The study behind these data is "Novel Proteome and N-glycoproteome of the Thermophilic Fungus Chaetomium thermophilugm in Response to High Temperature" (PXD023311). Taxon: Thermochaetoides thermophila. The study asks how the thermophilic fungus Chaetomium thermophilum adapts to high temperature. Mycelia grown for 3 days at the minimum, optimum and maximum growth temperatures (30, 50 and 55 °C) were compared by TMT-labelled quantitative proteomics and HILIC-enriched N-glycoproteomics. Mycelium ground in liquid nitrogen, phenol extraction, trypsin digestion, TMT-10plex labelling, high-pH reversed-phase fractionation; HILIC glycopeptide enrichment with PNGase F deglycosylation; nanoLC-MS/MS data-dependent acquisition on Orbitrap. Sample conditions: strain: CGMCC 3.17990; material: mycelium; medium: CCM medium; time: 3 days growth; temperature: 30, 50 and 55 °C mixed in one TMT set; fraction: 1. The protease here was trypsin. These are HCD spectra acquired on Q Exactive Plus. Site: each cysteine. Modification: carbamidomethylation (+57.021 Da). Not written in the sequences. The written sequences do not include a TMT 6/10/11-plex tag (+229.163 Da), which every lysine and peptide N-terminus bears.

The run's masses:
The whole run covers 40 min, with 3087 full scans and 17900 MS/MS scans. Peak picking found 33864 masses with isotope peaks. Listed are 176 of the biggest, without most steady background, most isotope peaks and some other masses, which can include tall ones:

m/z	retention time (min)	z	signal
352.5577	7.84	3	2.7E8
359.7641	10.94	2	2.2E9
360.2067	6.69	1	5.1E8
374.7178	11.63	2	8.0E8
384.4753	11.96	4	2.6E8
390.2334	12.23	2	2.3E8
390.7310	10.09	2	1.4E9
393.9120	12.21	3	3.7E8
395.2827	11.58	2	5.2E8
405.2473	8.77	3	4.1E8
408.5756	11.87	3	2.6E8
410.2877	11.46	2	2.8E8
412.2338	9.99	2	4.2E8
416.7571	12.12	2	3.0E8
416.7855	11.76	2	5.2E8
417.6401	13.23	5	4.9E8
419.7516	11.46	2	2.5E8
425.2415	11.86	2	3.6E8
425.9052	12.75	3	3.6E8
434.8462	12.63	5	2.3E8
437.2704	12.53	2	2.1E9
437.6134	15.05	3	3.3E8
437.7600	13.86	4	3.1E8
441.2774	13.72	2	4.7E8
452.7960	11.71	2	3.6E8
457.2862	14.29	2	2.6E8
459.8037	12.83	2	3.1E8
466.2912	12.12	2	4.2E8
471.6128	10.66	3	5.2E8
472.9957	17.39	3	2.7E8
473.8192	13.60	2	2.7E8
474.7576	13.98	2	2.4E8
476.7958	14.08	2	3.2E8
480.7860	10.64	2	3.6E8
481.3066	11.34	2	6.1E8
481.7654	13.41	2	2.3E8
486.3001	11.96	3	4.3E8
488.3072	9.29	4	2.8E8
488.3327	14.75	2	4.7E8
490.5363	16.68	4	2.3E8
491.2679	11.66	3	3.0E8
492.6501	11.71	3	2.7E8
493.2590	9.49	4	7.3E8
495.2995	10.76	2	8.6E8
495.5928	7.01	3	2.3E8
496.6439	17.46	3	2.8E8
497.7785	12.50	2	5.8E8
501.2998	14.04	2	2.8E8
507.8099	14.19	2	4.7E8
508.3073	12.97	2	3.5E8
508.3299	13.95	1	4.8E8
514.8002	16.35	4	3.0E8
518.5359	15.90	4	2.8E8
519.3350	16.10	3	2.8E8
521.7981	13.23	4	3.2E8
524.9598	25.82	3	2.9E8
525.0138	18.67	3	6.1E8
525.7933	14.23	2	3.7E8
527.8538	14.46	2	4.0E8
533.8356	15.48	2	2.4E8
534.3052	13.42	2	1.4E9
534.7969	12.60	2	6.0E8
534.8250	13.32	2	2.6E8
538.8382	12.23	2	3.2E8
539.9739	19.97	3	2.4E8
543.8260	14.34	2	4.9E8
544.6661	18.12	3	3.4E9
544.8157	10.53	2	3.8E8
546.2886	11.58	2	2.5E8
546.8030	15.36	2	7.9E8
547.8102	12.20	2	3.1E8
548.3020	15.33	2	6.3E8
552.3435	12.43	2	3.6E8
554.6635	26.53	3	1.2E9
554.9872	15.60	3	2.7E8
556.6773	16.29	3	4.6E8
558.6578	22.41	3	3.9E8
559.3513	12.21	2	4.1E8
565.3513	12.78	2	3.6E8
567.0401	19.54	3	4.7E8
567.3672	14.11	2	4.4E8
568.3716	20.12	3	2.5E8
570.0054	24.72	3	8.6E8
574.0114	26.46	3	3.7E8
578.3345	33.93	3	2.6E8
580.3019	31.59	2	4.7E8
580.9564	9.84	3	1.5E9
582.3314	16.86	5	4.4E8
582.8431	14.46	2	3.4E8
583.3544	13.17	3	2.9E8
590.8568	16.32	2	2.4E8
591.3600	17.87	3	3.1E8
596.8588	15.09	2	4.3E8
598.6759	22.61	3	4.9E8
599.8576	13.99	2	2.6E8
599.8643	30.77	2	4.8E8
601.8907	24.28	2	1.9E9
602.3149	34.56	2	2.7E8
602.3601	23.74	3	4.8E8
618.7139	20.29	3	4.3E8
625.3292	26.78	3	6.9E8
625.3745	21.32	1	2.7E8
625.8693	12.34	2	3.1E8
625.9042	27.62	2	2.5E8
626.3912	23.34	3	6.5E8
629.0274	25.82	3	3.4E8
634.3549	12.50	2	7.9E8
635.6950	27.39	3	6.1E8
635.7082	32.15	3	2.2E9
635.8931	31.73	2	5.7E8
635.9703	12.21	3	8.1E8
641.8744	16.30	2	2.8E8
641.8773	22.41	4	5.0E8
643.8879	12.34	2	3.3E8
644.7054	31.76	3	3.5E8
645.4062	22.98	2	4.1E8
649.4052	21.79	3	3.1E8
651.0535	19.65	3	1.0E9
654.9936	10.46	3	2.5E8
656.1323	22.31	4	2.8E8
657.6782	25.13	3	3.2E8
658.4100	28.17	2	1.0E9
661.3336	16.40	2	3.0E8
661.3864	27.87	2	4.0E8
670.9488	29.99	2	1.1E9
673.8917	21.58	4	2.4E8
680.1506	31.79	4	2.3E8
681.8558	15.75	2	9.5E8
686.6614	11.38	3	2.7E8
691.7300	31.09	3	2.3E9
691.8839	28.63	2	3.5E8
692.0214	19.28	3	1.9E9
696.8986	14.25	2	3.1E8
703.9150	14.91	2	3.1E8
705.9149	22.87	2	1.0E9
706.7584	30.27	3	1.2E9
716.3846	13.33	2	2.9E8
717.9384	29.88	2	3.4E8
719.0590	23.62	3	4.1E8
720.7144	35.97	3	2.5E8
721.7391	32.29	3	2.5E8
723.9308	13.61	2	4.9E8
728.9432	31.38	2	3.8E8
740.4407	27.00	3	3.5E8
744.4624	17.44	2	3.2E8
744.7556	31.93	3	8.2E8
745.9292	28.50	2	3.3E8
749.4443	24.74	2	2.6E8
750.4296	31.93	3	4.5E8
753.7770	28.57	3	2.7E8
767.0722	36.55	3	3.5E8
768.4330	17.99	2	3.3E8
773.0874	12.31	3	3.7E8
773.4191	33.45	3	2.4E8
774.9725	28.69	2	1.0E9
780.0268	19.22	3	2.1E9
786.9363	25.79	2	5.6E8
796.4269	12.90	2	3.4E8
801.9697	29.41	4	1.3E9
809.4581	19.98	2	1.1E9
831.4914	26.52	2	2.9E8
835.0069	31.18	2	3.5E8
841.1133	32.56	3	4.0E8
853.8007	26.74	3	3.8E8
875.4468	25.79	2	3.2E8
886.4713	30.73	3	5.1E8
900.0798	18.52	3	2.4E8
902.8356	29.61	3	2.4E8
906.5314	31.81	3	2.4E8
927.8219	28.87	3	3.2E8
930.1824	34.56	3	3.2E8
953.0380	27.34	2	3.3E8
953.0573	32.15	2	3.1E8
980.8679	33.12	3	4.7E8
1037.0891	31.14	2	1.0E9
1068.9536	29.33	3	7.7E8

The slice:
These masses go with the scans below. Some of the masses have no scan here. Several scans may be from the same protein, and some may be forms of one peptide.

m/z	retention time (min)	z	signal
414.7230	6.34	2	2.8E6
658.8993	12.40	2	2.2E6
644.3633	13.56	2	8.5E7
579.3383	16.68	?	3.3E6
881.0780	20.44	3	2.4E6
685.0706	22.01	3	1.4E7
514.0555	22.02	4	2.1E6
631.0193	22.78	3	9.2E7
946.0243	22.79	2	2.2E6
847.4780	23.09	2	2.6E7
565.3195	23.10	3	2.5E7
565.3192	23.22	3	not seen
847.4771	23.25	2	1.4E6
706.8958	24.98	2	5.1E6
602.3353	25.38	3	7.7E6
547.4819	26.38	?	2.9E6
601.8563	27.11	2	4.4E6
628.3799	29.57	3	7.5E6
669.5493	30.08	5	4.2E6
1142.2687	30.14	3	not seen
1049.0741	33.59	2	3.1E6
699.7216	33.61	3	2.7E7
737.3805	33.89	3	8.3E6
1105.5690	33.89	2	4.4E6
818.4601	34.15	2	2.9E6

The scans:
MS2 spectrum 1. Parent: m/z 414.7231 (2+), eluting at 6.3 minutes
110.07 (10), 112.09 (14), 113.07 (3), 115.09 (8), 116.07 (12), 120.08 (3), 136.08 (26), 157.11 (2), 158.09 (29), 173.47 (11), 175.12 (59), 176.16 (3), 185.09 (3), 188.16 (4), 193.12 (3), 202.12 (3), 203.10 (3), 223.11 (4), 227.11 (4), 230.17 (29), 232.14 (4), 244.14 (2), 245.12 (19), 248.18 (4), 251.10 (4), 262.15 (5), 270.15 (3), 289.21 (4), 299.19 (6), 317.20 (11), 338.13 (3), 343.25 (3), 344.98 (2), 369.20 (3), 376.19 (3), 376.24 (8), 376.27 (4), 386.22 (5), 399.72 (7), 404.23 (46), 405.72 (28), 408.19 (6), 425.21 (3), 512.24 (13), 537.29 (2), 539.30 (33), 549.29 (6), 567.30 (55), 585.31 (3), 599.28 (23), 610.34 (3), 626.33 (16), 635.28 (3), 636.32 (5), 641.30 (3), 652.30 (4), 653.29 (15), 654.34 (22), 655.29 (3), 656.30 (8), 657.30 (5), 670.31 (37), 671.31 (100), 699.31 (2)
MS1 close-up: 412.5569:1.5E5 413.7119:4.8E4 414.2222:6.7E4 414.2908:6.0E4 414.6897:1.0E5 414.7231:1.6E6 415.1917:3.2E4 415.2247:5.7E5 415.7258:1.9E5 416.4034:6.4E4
What it could be: no reliable match

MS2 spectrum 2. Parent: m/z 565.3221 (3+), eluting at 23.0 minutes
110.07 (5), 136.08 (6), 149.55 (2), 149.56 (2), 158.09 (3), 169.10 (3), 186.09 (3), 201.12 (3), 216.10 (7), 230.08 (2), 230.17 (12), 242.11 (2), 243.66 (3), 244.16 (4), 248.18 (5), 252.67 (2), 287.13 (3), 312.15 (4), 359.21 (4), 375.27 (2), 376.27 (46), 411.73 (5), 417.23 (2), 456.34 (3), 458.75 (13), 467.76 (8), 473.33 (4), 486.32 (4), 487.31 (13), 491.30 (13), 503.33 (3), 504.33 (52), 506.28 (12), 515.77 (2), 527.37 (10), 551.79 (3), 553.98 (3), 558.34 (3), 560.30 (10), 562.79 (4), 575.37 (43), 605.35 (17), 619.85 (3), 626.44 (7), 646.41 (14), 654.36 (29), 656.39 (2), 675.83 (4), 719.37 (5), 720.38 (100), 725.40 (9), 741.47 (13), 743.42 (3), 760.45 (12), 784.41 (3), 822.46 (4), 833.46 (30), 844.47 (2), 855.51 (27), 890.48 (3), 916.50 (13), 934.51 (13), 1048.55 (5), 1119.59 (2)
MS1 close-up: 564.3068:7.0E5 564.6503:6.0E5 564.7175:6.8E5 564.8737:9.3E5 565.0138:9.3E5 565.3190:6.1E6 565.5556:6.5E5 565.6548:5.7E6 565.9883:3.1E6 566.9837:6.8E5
What it could be:
1) EFVDITNAAQK (0.99)
From: ATP-dependent RNA helicase (CTHT_0033080, G0S5I5, Chaetomium thermophilum)
Peak assignments:
158.09,internal-NA-CO
186.09,internal-NA
216.10,internal-TN
230.17,whole tag
244.16,y2-NH3++
252.67,y2++
287.13,internal-TNA
359.21,b1
376.27,y1
486.32,y2-H2O
487.31,y2-NH3
504.33,y2
506.28,b2
558.34,y3-NH3
575.37,y3
605.35,b3
646.41,y4
720.38,b4
743.42,y5-NH3
760.45,y5
833.46,b5
844.47,y6-NH3
916.50,b6-H2O
934.51,b6
1048.55,b7
1119.59,b8

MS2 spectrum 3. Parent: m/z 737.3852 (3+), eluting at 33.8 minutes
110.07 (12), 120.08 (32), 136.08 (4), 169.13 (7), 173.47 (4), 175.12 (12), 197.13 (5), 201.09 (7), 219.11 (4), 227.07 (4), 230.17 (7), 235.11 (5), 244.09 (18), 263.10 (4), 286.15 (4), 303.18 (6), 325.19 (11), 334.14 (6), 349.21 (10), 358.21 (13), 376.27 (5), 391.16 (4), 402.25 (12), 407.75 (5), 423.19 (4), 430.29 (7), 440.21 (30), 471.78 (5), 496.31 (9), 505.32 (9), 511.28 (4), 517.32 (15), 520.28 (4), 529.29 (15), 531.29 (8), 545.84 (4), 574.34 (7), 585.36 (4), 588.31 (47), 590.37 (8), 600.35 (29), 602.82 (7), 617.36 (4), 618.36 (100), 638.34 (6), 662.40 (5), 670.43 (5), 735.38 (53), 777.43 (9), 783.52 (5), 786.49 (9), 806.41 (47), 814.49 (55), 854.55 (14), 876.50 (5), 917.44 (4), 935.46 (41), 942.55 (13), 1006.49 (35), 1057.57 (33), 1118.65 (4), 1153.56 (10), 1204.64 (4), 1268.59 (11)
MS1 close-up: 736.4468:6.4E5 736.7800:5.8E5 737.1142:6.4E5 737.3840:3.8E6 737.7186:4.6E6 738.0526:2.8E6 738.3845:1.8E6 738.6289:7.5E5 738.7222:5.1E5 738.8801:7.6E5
What it could be:
1) SLSTPVQDFAEAFGEVQR (0.90)
From: Uncharacterized protein (CTHT_0057700, G0SCL9, Chaetomium thermophilum)
Peak assignments:
120.08,immonium F
169.13,internal-PV-CO
175.12,y1
197.13,internal-PV
201.09,internal-AE
219.11,internal-FA
230.17,whole tag
235.11,internal-DF-CO
244.09,internal-QD
263.10,internal-DF
286.15,y2-NH3
303.18,y2
325.19,internal-PVQ
334.14,internal-DFA
391.16,internal-QDF
402.25,y3
430.29,b2
440.21,internal-PVQD
517.32,b3
531.29,y4
588.31,y5
590.37,a4
600.35,b4-H2O
618.36,b4
735.38,y6
786.49,a6
806.41,y7
814.49,b6
917.44,y8-H2O
935.46,y8
942.55,b7
1006.49,y9
1057.57,b8
1153.56,y10
1204.64,b9
1268.59,y11

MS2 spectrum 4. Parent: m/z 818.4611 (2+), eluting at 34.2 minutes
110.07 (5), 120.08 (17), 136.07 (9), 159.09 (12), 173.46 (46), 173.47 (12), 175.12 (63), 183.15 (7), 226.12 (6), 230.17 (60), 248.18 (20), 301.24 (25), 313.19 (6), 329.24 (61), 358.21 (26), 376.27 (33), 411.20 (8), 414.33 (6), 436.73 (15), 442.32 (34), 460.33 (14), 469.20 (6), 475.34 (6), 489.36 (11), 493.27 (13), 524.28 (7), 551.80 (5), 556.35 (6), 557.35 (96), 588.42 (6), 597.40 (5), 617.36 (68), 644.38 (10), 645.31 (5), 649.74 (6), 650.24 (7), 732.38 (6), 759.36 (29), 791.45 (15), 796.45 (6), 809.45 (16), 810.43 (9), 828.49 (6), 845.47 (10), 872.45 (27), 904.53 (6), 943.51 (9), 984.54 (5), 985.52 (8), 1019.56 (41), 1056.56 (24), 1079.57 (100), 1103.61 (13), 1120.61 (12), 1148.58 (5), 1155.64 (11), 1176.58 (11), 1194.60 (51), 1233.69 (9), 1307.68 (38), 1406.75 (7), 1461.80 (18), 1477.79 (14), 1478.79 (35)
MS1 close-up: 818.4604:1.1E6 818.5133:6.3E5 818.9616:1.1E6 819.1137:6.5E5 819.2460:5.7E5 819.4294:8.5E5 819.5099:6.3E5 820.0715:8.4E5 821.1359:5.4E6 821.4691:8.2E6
What it could be:
1) VIN(deam)SFIDTIIDR (0.99)
From: Uncharacterized protein (CTHT_0057700, G0SCL9, Chaetomium thermophilum)
Peak assignments:
120.08,immonium F
175.12,y1
230.17,whole tag
301.24,a1
329.24,b1
414.33,a2
442.32,b2
557.35,b3
617.36,y5
644.38,b4
732.38,y6
791.45,b5
809.45,parent-H2O++
845.47,y7
904.53,b6
1019.56,b7
1079.57,y9
1120.61,b8
1176.58,y10-H2O
1194.60,y10
1233.69,b9
1307.68,y11
1461.80,b11

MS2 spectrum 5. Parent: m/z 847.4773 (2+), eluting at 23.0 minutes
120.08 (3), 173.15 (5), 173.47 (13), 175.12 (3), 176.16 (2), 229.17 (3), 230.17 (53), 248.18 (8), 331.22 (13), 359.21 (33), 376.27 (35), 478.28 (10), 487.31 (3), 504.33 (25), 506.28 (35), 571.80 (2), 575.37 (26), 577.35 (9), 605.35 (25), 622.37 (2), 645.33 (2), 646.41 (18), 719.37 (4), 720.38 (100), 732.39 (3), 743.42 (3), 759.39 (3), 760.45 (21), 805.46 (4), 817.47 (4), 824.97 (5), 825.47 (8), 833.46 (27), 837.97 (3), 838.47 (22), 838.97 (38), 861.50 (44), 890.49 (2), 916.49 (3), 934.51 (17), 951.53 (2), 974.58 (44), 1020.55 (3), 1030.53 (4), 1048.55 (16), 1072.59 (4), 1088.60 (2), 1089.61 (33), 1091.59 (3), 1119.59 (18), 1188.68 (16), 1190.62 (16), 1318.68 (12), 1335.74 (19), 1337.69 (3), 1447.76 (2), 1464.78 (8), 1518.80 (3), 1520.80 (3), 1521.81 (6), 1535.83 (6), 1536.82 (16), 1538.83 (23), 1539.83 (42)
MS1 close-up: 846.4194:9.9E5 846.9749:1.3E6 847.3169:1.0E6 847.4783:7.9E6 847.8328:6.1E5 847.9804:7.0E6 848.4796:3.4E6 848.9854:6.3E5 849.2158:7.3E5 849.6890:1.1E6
The same neutral mass as scan 2, at another charge and at about the same time. Recurring here: that scan's b6, b7, b8, y1, y2, y3, y4 and y5.
What it could be:
1) EFVDITNAAQK (0.99)
From: ATP-dependent RNA helicase (CTHT_0033080, G0S5I5, Chaetomium thermophilum)
Peak assignments:
120.08,immonium F
230.17,whole tag
331.22,a1
359.21,b1
376.27,y1
478.28,a2
487.31,y2-NH3
504.33,y2
506.28,b2
575.37,y3
577.35,a3
605.35,b3
646.41,y4
720.38,b4
743.42,y5-NH3
760.45,y5
805.46,a5
833.46,b5
838.47,parent-H2O++
838.97,parent-NH3++
861.50,y6
916.49,b6-H2O
934.51,b6
974.58,y7
1020.55,a7
1030.53,b7-H2O
1048.55,b7
1072.59,y8-NH3
1089.61,y8
1091.59,a8
1119.59,b8
1188.68,y9
1190.62,b9
1318.68,b10
1335.74,y10

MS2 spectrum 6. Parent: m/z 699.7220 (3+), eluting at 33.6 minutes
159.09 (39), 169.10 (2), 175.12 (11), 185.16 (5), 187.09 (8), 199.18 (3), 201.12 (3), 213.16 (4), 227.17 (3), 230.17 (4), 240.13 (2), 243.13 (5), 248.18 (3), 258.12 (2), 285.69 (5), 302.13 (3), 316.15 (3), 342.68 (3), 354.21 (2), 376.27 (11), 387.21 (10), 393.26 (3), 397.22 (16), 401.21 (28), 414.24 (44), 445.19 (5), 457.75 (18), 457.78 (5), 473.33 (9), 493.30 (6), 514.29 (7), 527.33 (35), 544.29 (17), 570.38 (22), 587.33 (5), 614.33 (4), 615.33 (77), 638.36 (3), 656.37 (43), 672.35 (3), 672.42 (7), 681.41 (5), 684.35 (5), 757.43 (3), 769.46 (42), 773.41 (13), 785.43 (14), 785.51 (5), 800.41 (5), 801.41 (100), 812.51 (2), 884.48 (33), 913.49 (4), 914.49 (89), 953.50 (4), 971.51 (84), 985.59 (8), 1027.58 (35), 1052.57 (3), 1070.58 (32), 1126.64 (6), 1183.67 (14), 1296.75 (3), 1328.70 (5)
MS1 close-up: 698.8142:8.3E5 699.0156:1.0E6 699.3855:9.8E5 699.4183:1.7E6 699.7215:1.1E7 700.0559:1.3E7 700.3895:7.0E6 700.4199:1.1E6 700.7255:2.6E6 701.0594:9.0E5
What it could be:
1) EGQAWLLVSDIEIPAAR (0.99)
From: ATP-dependent RNA helicase (CTHT_0033080, G0S5I5, Chaetomium thermophilum)
Peak assignments:
159.09,immonium W
169.10,internal-PA
175.12,y1
185.16,internal-LV-CO
199.18,internal-LL-CO
213.16,internal-LV
227.17,internal-LL
230.17,whole tag
240.13,internal-PAA
243.13,internal-IE
258.12,internal-AW
302.13,internal-VSD
316.15,internal-SDI
397.22,y4-NH3
414.24,y4
445.19,internal-SDIE
527.33,y5
544.29,b3
587.33,a4
615.33,b4
638.36,y6-H2O
656.37,y6
769.46,y7
773.41,a5
801.41,b5
884.48,y8
914.49,b6
953.50,y9-H2O
971.51,y9
1027.58,b7
1052.57,y10-H2O
1070.58,y10
1126.64,b8
1183.67,y11
1296.75,y12
1328.70,b10

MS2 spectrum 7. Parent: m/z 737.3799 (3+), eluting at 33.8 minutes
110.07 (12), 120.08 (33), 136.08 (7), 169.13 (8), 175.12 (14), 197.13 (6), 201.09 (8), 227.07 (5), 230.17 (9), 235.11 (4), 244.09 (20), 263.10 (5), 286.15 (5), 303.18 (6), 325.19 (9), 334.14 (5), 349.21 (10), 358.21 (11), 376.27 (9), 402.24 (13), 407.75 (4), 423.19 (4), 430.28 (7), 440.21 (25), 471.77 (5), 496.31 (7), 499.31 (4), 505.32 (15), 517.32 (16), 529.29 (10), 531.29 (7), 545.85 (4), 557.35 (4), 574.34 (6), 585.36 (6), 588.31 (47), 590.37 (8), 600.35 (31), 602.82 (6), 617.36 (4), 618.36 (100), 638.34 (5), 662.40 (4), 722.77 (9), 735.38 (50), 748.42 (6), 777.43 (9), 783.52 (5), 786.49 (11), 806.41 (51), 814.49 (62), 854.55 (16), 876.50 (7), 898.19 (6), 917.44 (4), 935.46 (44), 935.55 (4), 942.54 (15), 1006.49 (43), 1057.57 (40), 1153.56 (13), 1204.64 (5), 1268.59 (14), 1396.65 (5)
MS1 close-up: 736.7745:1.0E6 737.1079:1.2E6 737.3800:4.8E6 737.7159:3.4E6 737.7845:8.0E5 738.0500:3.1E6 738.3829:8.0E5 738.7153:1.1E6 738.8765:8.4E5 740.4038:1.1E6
Same precursor as scan 3 and at about the same time. Shared peaks include that scan's y4, y5, y6, y7, y8, y9, y10 and y11.
What it could be:
1) SLSTPVQDFAEAFGEVQR (0.99)
From: Uncharacterized protein (CTHT_0057700, G0SCL9, Chaetomium thermophilum)
Peak assignments:
120.08,immonium F
169.13,internal-PV-CO
175.12,y1
197.13,internal-PV
201.09,internal-AE
230.17,whole tag
235.11,internal-DF-CO
244.09,internal-QD
263.10,internal-DF
286.15,y2-NH3
303.18,y2
325.19,internal-PVQ
334.14,internal-DFA
402.24,y3
430.28,b2
440.21,internal-PVQD
499.31,b3-H2O
517.32,b3
531.29,y4
588.31,y5
590.37,a4
600.35,b4-H2O
618.36,b4
735.38,y6
786.49,a6
806.41,y7
814.49,b6
917.44,y8-H2O
935.46,y8
942.54,b7
1006.49,y9
1057.57,b8
1153.56,y10
1204.64,b9
1268.59,y11
1396.65,y12

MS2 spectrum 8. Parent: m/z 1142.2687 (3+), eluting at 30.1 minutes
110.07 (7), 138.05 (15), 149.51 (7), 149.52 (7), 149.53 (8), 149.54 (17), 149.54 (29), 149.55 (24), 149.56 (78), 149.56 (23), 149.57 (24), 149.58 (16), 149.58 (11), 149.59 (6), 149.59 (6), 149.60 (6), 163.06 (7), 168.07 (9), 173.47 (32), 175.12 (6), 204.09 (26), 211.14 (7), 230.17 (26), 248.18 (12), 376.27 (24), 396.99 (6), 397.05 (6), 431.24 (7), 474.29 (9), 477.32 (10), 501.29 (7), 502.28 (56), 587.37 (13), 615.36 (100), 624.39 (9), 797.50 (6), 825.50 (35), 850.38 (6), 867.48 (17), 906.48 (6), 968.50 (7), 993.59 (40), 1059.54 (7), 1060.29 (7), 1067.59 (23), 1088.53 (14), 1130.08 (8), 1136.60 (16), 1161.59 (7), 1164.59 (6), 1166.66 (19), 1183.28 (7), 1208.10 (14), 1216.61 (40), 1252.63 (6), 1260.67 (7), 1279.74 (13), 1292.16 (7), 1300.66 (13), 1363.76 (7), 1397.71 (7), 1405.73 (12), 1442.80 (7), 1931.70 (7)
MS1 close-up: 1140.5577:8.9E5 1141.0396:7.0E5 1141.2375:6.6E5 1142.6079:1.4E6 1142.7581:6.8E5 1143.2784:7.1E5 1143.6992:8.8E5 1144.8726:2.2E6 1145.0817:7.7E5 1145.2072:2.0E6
What it could be:
1) NSAIPLPAPPQMNNHGNYIVSLNEFTK (0.99)
From: Electron transfer flavoprotein-ubiquinone oxidoreductase (CTHT_0042730, G0SAL7, Chaetomium thermophilum)
Peak assignments:
110.07,immonium H
211.14,internal-IP
230.17,whole tag
376.27,y1
431.24,b2
474.29,a3
477.32,y2
502.28,b3
587.37,a4
615.36,b4
624.39,y3
825.50,b6
867.48,y5
906.48,b15++
993.59,b8
1067.59,y7
1130.08,b19++
1136.60,parent-NH3+++
1166.66,y8
1208.10,y19-NH3++
1216.61,y19++
1279.74,y9
1292.16,y21-NH3++
1300.66,y21++
1405.73,y23++
1442.80,y10

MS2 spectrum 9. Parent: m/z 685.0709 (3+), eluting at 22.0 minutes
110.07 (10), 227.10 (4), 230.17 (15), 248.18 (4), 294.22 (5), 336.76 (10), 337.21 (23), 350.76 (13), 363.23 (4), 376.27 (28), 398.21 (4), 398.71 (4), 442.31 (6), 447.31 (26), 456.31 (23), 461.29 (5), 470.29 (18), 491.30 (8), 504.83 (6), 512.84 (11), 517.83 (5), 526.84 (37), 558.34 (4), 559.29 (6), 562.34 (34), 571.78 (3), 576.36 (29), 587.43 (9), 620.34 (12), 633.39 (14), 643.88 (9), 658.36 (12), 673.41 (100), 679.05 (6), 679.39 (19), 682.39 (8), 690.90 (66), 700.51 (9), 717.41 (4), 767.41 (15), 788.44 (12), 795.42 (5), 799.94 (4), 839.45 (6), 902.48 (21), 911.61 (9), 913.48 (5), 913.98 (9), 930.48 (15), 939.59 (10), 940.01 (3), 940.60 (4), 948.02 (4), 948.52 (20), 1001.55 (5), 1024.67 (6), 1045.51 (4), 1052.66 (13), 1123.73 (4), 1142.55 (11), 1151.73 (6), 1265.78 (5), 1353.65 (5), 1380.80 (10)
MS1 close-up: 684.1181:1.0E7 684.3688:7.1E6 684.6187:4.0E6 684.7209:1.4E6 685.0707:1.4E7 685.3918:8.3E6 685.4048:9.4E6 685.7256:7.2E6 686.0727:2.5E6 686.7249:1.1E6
What it could be:
1) RPIELTLVNDPEAK (0.99)
From: Dynamin-like GTPase MGM1, mitochondrial (MGM1, G0SGC7, Chaetomium thermophilum)
Peak assignments:
227.10,internal-PE
230.17,whole tag
337.21,y4++
363.23,b4++
376.27,y1
447.31,y2
461.29,b6-H2O++
470.29,b6++
517.83,b7-H2O++
526.84,b7++
558.34,y3-H2O
633.39,b9++
673.41,y4
682.39,b10-NH3++
690.90,b10++
788.44,y5
902.48,y6
939.59,b6
1001.55,y7
1024.67,a7
1052.66,b7
1123.73,a8
1151.73,b8
1265.78,b9
1380.80,b10
Probable second peptide in the scan: KIPNPDYFEDK, 3+, precursor 685.06. Ions: y2 491.30, y3 620.34, b2 700.51, y4 767.41, b4 911.61, y5 930.48, y6 1045.51, y7 1142.55, y9 1353.65

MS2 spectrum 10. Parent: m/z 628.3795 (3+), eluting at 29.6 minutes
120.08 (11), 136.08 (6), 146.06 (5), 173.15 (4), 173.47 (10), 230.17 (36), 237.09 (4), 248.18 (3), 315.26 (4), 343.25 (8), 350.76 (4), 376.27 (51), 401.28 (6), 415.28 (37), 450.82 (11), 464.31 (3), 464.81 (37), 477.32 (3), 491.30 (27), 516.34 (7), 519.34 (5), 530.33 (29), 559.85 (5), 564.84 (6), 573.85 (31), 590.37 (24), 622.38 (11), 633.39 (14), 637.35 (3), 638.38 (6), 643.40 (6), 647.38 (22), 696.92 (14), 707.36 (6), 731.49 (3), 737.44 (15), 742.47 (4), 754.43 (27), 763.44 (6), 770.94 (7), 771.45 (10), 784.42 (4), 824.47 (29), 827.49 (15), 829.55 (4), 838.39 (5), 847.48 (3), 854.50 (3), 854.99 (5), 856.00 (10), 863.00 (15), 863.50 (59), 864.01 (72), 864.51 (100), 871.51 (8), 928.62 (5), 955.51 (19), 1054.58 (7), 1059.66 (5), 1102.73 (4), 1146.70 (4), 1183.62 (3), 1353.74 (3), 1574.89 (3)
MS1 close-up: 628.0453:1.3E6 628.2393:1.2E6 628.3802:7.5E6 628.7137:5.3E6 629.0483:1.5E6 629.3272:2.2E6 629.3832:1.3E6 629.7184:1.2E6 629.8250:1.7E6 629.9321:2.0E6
What it could be:
1) LKEVMSFVDK (0.99)
From: Dynamin-like GTPase MGM1, mitochondrial (MGM1, G0SGC7, Chaetomium thermophilum)
Peak assignments:
120.08,immonium F
230.17,whole tag
315.26,a1
343.25,b1
350.76,b2++
376.27,y1
415.28,b3++
464.81,b4++
491.30,y2
530.33,b5++
564.84,b6-H2O++
573.85,b6++
590.37,y3
622.38,parent-H2O+++
638.38,b7-H2O++
647.38,b7++
696.92,b8++
737.44,y4
754.43,b9++
770.94,y9++
771.45,y9++ M+1
824.47,y5
829.55,b3
928.62,b4
955.51,y6
1054.58,y7
1059.66,b5
1146.70,b6
1183.62,y8

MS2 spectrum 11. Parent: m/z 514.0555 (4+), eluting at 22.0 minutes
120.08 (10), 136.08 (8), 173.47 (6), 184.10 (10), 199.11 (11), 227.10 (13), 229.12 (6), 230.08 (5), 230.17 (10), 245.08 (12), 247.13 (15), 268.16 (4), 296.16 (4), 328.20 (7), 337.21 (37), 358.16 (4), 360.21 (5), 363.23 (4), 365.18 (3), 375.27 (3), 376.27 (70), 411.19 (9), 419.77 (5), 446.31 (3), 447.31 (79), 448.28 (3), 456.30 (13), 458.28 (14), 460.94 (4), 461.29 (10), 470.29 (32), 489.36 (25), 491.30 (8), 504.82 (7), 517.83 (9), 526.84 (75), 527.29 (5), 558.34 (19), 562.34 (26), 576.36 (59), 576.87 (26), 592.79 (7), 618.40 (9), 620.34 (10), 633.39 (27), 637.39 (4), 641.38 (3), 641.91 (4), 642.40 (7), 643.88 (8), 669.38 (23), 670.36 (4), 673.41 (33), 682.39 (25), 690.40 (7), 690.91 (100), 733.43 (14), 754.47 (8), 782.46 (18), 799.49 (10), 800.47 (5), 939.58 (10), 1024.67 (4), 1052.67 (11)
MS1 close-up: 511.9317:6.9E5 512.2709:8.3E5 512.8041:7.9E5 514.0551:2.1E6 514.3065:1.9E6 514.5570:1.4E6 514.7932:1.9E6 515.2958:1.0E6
Same neutral mass as scan 9, at another charge and at about the same time. The peaks in common include scan 9's b7, b7++, b9++, b10++, y1, y2, y4 and y4++.
What it could be:
1) RPIELTLVNDPEAK (0.99)
From: Dynamin-like GTPase MGM1, mitochondrial (MGM1, G0SGC7, Chaetomium thermophilum)
Peak assignments:
199.11,internal-PE-CO
227.10,internal-PE
230.08,internal-ND
230.17,whole tag
328.20,y4-H2O++
337.21,y4++
363.23,b4++
376.27,y1
419.77,b5++
447.31,y2
461.29,b6-H2O++
470.29,b6++
517.83,b7-H2O++
526.84,b7++
558.34,y3-H2O
633.39,b9++
673.41,y4
682.39,b10-NH3++
690.91,b10++
939.58,b6
1024.67,a7
1052.67,b7

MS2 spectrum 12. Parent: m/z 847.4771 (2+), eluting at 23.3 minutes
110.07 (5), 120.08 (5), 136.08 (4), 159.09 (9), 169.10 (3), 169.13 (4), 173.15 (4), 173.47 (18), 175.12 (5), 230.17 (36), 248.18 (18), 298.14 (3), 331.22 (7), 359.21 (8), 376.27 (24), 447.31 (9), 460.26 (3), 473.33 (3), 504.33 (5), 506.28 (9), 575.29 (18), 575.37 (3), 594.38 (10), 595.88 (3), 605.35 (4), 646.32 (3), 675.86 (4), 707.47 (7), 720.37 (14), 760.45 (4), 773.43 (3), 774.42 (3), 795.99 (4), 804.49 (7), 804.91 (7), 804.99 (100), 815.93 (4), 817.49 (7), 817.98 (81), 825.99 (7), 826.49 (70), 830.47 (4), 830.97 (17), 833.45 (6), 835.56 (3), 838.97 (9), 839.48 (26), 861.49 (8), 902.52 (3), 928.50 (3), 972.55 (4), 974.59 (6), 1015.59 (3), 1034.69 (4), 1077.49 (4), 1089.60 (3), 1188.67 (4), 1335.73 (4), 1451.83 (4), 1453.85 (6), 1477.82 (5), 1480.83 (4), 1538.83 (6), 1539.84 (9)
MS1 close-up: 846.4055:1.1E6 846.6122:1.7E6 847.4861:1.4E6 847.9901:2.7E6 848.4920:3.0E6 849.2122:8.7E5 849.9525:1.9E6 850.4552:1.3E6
The same precursor as scan 5 and at about the same time. The peaks in common include that scan's y2, y3, y5, y6, y7, y8, y9 and y10.
What it could be:
1) EFVDITNAAQK (0.99)
From: ATP-dependent RNA helicase (CTHT_0033080, G0S5I5, Chaetomium thermophilum)
Peak assignments:
120.08,immonium F
230.17,whole tag
331.22,a1
359.21,b1
376.27,y1
504.33,y2
506.28,b2
575.37,y3
605.35,b3
720.37,b4
760.45,y5
833.45,b5
838.97,parent-NH3++
861.49,y6
974.59,y7
1089.60,y8
1188.67,y9
1335.73,y10

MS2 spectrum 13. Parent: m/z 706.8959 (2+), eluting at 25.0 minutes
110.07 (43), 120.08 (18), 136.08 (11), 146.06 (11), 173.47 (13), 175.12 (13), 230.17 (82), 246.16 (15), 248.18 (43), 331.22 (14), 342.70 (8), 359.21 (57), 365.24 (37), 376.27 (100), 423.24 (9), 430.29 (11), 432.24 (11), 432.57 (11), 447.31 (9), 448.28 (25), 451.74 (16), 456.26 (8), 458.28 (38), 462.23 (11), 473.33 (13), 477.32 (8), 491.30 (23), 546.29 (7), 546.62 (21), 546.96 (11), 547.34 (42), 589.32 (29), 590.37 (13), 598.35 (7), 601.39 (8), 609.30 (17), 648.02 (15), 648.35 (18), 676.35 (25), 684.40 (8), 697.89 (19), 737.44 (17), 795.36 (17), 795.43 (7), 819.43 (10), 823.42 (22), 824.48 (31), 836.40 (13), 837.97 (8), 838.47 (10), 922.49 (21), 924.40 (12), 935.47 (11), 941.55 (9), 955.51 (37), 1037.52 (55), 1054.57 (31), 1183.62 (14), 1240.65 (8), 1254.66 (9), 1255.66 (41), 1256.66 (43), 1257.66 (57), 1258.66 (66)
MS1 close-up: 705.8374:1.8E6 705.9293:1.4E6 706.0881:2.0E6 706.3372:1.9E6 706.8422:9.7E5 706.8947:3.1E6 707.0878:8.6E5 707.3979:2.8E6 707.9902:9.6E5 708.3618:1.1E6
Compared with scan 10, this peptide measures about 470.34 Da lighter. Recurring here: scan 10's y1, y2, y3, y4, y6 and y7. Moved by the same mass: scan 10's b3 to 359.21 (b1 here), b4 to 458.28 (b2 here), b5 to 589.32 (b3 here), b6 to 676.35 (b4 here).
What it could be:
1) EVMSFVDK (0.99)
From: Dynamin-like GTPase MGM1, mitochondrial (MGM1, G0SGC7, Chaetomium thermophilum)
Peak assignments:
120.08,immonium F
230.17,whole tag
331.22,a1
359.21,b1
376.27,y1
430.29,a2
458.28,b2
491.30,y2
589.32,b3
590.37,y3
648.35,a4
676.35,b4
697.89,parent-H2O++
737.44,y4
795.43,a5
823.42,b5
922.49,b6
955.51,y6
1037.52,b7
1054.57,y7

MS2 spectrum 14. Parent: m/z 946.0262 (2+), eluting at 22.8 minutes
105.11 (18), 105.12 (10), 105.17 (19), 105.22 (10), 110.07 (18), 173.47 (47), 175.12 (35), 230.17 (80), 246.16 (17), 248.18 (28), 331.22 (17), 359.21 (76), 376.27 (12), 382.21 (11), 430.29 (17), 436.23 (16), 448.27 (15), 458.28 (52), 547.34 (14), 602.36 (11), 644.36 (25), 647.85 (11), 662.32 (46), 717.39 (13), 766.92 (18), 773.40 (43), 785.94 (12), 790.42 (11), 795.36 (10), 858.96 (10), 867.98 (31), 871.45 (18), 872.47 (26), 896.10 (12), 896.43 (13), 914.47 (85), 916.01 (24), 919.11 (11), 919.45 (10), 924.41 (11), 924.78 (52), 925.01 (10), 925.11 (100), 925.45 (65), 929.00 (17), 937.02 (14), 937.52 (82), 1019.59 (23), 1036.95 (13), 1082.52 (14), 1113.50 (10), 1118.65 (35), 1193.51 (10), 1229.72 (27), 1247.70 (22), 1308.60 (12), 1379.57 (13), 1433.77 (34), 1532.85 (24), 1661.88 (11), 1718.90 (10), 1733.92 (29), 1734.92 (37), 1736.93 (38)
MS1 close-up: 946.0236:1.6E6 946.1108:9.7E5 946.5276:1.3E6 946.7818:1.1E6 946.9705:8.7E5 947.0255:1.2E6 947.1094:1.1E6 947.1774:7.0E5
What it could be:
1) EVWEVKPENFR (0.99)
From: Electron transfer flavoprotein-ubiquinone oxidoreductase (CTHT_0042730, G0SAL7, Chaetomium thermophilum)
Peak assignments:
175.12,y1
230.17,whole tag
331.22,a1
359.21,b1
430.29,a2
436.23,y3
458.28,b2
644.36,b3
662.32,y5
717.39,y9++
766.92,y10++
773.40,b4
858.96,b10++
872.47,b5
937.02,parent-H2O++
937.52,parent-NH3++
1019.59,y6
1118.65,y7
1229.72,b6
1247.70,y8
1433.77,y9
1532.85,y10

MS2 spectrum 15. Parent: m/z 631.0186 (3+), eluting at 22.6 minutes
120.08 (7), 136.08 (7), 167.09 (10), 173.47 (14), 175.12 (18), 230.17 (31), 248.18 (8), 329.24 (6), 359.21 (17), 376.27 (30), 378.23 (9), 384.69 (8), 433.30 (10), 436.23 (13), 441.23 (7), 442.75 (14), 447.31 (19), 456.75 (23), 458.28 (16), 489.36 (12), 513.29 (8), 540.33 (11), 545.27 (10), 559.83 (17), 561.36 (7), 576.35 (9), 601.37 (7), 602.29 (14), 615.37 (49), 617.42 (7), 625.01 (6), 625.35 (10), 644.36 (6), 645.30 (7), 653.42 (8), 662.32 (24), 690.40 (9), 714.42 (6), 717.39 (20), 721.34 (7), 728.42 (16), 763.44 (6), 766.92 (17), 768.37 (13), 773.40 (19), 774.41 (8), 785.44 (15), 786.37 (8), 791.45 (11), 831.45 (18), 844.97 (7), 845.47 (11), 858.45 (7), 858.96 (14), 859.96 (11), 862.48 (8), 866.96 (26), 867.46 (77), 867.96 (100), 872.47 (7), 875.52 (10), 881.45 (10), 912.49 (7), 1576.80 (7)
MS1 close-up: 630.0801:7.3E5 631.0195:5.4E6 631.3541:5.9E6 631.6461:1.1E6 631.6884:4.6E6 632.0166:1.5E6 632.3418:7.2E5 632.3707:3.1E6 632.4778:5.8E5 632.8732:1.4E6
Same neutral mass as scan 14, in a different charge state and at about the same time. Recurring here: that scan's b4, b5, b10++, y1, y3, y5, y9++ and y10++.
What it could be:
1) EVWEVKPENFR (0.99)
From: Electron transfer flavoprotein-ubiquinone oxidoreductase (CTHT_0042730, G0SAL7, Chaetomium thermophilum)
Peak assignments:
120.08,immonium F
175.12,y1
230.17,whole tag
359.21,b1
436.23,y3
458.28,b2
559.83,y7++
615.37,b6++
625.01,parent-H2O+++
625.35,parent-H2O+++ M+1
644.36,b3
645.30,y5-NH3
662.32,y5
717.39,y9++
728.42,b8++
766.92,y10++
773.40,b4
785.44,b9++
858.96,b10++
872.47,b5

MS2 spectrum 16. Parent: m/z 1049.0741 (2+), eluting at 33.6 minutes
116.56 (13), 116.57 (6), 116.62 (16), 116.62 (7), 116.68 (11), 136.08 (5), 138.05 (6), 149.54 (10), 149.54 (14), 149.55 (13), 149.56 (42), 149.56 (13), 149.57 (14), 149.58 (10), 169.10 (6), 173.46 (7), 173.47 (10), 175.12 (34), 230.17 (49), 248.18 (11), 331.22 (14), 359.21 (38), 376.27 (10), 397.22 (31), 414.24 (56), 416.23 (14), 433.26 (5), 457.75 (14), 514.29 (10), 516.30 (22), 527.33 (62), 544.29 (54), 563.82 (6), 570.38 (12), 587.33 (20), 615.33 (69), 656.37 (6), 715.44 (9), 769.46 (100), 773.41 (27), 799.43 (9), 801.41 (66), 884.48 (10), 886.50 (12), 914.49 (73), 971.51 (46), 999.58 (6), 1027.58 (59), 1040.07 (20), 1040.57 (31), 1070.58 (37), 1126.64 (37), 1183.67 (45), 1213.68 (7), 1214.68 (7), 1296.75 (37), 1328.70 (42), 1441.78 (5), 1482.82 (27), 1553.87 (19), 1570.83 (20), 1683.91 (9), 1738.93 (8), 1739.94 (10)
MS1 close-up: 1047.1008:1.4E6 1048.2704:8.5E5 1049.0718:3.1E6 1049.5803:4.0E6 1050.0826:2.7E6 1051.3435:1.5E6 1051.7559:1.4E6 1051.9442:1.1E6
Same neutral mass as scan 6, at another charge and at about the same time. Recurring here: that scan's y5, y6, y7, y8, y9, y10, y11 and y12.
What it could be:
1) EGQAWLLVSDIEIPAAR (0.99)
From: ATP-dependent RNA helicase (CTHT_0033080, G0S5I5, Chaetomium thermophilum)
Peak assignments:
169.10,internal-PA
175.12,y1
230.17,whole tag
331.22,a1
359.21,b1
397.22,y4-NH3
414.24,y4
416.23,b2
516.30,a3
527.33,y5
544.29,b3
587.33,a4
615.33,b4
656.37,y6
769.46,y7
773.41,a5
801.41,b5
884.48,y8
886.50,a6
914.49,b6
971.51,y9
999.58,a7
1027.58,b7
1040.07,parent-H2O++
1040.57,parent-NH3++
1070.58,y10
1126.64,b8
1183.67,y11
1213.68,b9
1214.68,b9 M+1
1296.75,y12
1328.70,b10
1441.78,b11
1482.82,y13
1553.87,y14
1570.83,b12
1683.91,b13

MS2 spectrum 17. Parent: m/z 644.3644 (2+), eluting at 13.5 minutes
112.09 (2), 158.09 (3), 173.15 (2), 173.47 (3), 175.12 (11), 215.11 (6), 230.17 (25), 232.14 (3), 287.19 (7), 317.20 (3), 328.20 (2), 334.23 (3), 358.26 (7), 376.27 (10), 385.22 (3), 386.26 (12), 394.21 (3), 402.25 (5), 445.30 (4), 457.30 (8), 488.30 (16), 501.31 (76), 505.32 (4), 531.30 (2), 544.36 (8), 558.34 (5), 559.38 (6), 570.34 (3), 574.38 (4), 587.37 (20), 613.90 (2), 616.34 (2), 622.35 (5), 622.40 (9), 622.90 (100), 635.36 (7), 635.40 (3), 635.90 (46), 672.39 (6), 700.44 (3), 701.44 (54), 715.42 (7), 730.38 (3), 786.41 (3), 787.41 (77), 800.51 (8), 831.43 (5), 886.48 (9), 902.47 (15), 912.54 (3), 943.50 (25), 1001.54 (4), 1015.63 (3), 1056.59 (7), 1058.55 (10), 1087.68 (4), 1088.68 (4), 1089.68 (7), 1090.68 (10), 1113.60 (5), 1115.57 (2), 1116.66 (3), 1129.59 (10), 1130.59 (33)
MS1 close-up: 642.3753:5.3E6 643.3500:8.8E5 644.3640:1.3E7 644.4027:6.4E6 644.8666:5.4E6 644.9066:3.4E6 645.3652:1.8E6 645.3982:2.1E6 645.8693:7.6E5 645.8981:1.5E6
What it could be:
1) GVATNDVGIGR (0.99)
From: Electron transfer flavoprotein-ubiquinone oxidoreductase (CTHT_0042730, G0SAL7, Chaetomium thermophilum)
Peak assignments:
112.09,immonium R-NH3
158.09,y1-NH3
175.12,y1
215.11,y2-NH3
230.17,whole tag
232.14,y2
287.19,b1
328.20,y3-NH3
358.26,a2
385.22,y4-NH3
386.26,b2
402.25,y4
457.30,b3
501.31,y5
558.34,b4
616.34,y6
635.36,parent-H2O++
672.39,b5
730.38,y7
787.41,b6
831.43,y8
886.48,b7
902.47,y9
943.50,b8
1001.54,y10
1056.59,b9
1113.60,b10

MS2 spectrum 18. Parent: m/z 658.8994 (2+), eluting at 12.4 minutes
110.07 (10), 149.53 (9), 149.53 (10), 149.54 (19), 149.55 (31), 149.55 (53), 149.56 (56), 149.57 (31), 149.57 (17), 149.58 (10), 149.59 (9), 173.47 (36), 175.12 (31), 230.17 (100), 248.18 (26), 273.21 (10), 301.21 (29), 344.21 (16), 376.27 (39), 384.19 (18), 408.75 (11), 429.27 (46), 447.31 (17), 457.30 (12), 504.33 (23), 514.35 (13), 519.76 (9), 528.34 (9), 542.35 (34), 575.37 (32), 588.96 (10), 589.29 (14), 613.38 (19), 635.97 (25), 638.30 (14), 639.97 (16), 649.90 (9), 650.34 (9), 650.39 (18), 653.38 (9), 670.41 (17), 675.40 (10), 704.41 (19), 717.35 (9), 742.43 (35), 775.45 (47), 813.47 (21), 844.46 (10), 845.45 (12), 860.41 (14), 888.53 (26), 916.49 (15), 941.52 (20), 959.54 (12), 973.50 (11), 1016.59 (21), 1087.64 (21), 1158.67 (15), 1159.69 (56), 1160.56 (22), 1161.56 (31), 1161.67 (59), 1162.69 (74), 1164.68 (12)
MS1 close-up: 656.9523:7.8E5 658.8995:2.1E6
What it could be:
1) AQIAEAQK (0.99)
From: ATP synthase subunit delta, mitochondrial (CTHT_0024170, G0S5B0, Chaetomium thermophilum)
Peak assignments:
230.17,whole tag
273.21,a1
301.21,b1
376.27,y1
429.27,b2
504.33,y2
514.35,a3
542.35,b3
575.37,y3
613.38,b4
649.90,parent-H2O++
704.41,y4
742.43,b5
775.45,y5
813.47,b6
888.53,y6
941.52,b7
1016.59,y7

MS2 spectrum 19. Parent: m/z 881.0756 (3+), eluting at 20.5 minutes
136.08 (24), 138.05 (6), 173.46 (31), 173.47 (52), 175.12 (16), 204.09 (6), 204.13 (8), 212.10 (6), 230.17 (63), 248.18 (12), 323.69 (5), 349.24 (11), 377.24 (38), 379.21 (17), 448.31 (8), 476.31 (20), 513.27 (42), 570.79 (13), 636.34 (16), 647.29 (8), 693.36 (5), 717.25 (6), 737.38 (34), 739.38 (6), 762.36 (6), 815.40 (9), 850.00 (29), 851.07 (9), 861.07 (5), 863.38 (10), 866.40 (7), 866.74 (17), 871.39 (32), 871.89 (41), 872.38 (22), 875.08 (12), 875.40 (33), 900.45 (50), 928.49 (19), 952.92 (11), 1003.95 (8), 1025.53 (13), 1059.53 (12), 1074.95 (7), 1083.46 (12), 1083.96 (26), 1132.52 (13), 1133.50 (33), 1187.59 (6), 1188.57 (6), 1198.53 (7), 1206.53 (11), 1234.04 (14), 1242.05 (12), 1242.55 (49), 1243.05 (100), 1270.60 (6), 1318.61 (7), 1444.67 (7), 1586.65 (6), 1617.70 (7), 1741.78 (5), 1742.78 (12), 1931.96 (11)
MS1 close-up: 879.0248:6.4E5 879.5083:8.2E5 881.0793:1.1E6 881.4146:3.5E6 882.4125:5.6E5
What it could be:
1) FVCTYPNCTEDCKEFGR (0.99)
From: Zinc finger domain-containing protein (CTHT_0053050, G0SDU7, Chaetomium thermophilum)
Peak assignments:
136.08,immonium Y
175.12,y1
230.17,whole tag
349.24,a1
377.24,b1
379.21,y3
448.31,a2
476.31,b2
513.27,y6++
570.79,y7++
636.34,b3
717.25,internal-PNCTED
737.38,b4
762.36,internal-EDCK
871.39,y12++
871.89,y12++ M+1
875.08,parent-H2O+++
875.40,parent-NH3+++
900.45,b5
952.92,y13++
1025.53,y6
1074.95,y15-NH3++
1083.46,y15++
1083.96,y15++ M+1
1741.78,y12

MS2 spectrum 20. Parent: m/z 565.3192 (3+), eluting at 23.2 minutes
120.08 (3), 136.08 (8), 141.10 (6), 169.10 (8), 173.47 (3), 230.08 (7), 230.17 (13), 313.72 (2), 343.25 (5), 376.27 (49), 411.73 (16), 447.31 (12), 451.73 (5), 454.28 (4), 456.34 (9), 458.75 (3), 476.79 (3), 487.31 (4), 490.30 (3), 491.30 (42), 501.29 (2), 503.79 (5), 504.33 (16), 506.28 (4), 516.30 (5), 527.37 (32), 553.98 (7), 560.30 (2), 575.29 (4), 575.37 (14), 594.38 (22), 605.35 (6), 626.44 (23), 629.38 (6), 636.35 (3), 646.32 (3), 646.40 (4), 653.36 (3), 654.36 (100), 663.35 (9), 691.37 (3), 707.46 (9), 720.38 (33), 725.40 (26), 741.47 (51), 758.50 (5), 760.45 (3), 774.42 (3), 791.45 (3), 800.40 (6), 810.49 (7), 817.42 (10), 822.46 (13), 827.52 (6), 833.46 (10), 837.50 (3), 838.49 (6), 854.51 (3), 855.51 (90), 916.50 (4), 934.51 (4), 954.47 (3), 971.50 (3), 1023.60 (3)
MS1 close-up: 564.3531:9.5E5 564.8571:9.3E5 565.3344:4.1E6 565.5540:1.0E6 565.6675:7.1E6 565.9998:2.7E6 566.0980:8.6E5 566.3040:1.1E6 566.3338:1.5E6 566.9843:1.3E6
Same neutral mass as scan 12, in a different charge state and at about the same time. Shared peaks include that scan's b2, b3, b4, b5, y1, y2, y3 and y5.
What it could be:
1) EFVDITNAAQK (0.99)
From: ATP-dependent RNA helicase (CTHT_0033080, G0S5I5, Chaetomium thermophilum)
Peak assignments:
120.08,immonium F
230.17,whole tag
376.27,y1
487.31,y2-NH3
504.33,y2
506.28,b2
575.37,y3
605.35,b3
629.38,y4-NH3
646.40,y4
720.38,b4
760.45,y5
833.46,b5
916.50,b6-H2O
934.51,b6

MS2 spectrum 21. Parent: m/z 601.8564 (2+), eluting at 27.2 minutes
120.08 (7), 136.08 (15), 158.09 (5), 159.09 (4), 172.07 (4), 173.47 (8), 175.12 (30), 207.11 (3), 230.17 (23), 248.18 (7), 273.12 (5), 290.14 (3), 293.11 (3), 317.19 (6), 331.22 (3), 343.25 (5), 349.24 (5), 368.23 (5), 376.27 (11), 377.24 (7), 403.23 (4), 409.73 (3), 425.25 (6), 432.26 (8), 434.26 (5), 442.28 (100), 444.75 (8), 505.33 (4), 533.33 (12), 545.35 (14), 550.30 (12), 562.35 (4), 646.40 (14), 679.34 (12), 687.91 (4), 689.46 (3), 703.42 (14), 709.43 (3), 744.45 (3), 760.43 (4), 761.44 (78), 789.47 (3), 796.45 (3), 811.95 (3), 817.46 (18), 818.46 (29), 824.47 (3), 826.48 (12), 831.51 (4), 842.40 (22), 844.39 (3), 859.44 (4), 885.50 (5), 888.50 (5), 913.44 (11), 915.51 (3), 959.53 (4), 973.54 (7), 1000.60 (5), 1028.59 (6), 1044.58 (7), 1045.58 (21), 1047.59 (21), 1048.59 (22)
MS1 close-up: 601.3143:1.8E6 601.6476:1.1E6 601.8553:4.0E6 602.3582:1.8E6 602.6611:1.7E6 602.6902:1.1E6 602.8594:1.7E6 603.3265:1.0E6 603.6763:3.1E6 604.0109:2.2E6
What it could be:
1) FGVLDGPLR (0.99)
From: Putative ABC transporter protein (CTHT_0039540, G0S4B1, Chaetomium thermophilum)
Peak assignments:
120.08,immonium F
158.09,y1-NH3
175.12,y1
230.17,whole tag
349.24,a1
368.23,y3-NH3
377.24,b1
425.25,y4-NH3
434.26,b2
442.28,y4
505.33,a3
533.33,b3
761.44,b5
818.46,b6
826.48,y8
915.51,b7
1000.60,a8
1028.59,b8

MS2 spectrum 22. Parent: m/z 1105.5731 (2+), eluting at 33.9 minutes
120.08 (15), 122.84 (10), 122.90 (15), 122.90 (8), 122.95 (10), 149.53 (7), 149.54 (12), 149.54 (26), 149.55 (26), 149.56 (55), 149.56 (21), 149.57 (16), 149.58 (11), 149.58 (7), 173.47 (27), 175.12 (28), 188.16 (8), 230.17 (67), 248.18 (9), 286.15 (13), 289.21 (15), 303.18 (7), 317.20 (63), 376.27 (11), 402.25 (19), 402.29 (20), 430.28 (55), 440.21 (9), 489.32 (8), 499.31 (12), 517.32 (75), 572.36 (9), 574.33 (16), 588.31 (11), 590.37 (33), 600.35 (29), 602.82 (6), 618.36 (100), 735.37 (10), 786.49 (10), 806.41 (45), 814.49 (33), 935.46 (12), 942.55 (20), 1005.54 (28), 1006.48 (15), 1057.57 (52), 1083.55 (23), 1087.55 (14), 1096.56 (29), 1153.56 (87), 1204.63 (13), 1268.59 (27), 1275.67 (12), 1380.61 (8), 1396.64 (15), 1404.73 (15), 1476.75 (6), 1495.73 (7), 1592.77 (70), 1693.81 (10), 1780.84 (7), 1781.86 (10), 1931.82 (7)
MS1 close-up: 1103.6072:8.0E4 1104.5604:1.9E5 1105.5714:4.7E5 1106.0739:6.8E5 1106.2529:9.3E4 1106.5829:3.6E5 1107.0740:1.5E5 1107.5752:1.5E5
Same neutral mass as scan 3, at another charge and at about the same time. The peaks in common include that scan's y3, y5, y6, y7, y8, y9, y10 and y11.
What it could be:
1) SLSTPVQDFAEAFGEVQR (0.90)
From: Uncharacterized protein (CTHT_0057700, G0SCL9, Chaetomium thermophilum)
Peak assignments:
120.08,immonium F
175.12,y1
230.17,whole tag
286.15,y2-NH3
289.21,a1
303.18,y2
317.20,b1
402.25,y3
402.29,a2
430.28,b2
440.21,internal-PVQD
489.32,a3
499.31,b3-H2O
517.32,b3
588.31,y5
590.37,a4
600.35,b4-H2O
618.36,b4
735.37,y6
786.49,a6
806.41,y7
814.49,b6
935.46,y8
942.55,b7
1006.48,y9
1057.57,b8
1096.56,parent-H2O++
1153.56,y10
1204.63,b9
1268.59,y11
1275.67,b10
1396.64,y12
1404.73,b11
1495.73,y13
1592.77,y14
1693.81,y15
1780.84,y16

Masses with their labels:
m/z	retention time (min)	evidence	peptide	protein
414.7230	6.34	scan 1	unlabelled	-
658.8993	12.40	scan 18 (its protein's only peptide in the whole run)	AQIAEAQK	ATP synthase subunit delta, mitochondrial (G0S5B0) (rests on one peptide)
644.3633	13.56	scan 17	GVATNDVGIGR	Electron transfer flavoprotein-ubiquinone oxidoreductase (G0SAL7)
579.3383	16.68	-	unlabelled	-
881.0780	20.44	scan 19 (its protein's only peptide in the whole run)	FVCTYPNCTEDCKEFGR	Zinc finger domain-containing protein (G0SDU7) (rests on one peptide)
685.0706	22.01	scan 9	RPIELTLVNDPEAK	MGM1
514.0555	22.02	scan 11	RPIELTLVNDPEAK	MGM1
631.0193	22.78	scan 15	EVWEVKPENFR	Electron transfer flavoprotein-ubiquinone oxidoreductase (G0SAL7)
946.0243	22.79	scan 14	EVWEVKPENFR	Electron transfer flavoprotein-ubiquinone oxidoreductase (G0SAL7)
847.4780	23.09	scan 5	EFVDITNAAQK	ATP-dependent RNA helicase (G0S5I5)
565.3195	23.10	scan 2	EFVDITNAAQK	ATP-dependent RNA helicase (G0S5I5)
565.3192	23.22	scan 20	EFVDITNAAQK	ATP-dependent RNA helicase (G0S5I5)
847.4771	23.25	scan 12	EFVDITNAAQK	ATP-dependent RNA helicase (G0S5I5)
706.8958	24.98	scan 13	EVMSFVDK	MGM1
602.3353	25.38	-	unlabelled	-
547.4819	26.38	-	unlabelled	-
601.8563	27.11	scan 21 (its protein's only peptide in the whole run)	FGVLDGPLR	Putative ABC transporter protein (G0S4B1) (rests on one peptide)
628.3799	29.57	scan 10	LKEVMSFVDK	MGM1
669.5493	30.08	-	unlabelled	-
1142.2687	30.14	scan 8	NSAIPLPAPPQMNNHGNYIVSLNEFTK	Electron transfer flavoprotein-ubiquinone oxidoreductase (G0SAL7)
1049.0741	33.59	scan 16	EGQAWLLVSDIEIPAAR	ATP-dependent RNA helicase (G0S5I5)
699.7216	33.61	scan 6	EGQAWLLVSDIEIPAAR	ATP-dependent RNA helicase (G0S5I5)
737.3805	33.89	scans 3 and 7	SLSTPVQDFAEAFGEVQR	Uncharacterized protein (G0SCL9)
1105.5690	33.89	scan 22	SLSTPVQDFAEAFGEVQR	Uncharacterized protein (G0SCL9)
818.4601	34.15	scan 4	VIN(deam)SFIDTIIDR	Uncharacterized protein (G0SCL9)

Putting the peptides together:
- Scans 2, 5, 6, 12, 16 and 20: 2 peptides of ATP-dependent RNA helicase (CTHT_0033080, G0S5I5, Chaetomium thermophilum). These scans cover residues 454-470 and 502-512 of its 632 residues.
- Scans 3, 4, 7 and 22: 2 peptides of Uncharacterized protein (CTHT_0057700, G0SCL9, Chaetomium thermophilum). These scans cover residues 229-246 and 272-283 of its 542 residues.
- Scans 8, 14, 15 and 17: 3 peptides of Electron transfer flavoprotein-ubiquinone oxidoreductase (CTHT_0042730, G0SAL7, Chaetomium thermophilum). These scans cover residues 185-211, 243-253 and 307-317 of its 643 residues.
- Scans 9, 10, 11 and 13: 3 peptides of Dynamin-like GTPase MGM1, mitochondrial (MGM1, G0SGC7, Chaetomium thermophilum). These scans cover residues 288-301 and 751-760 of its 939 residues.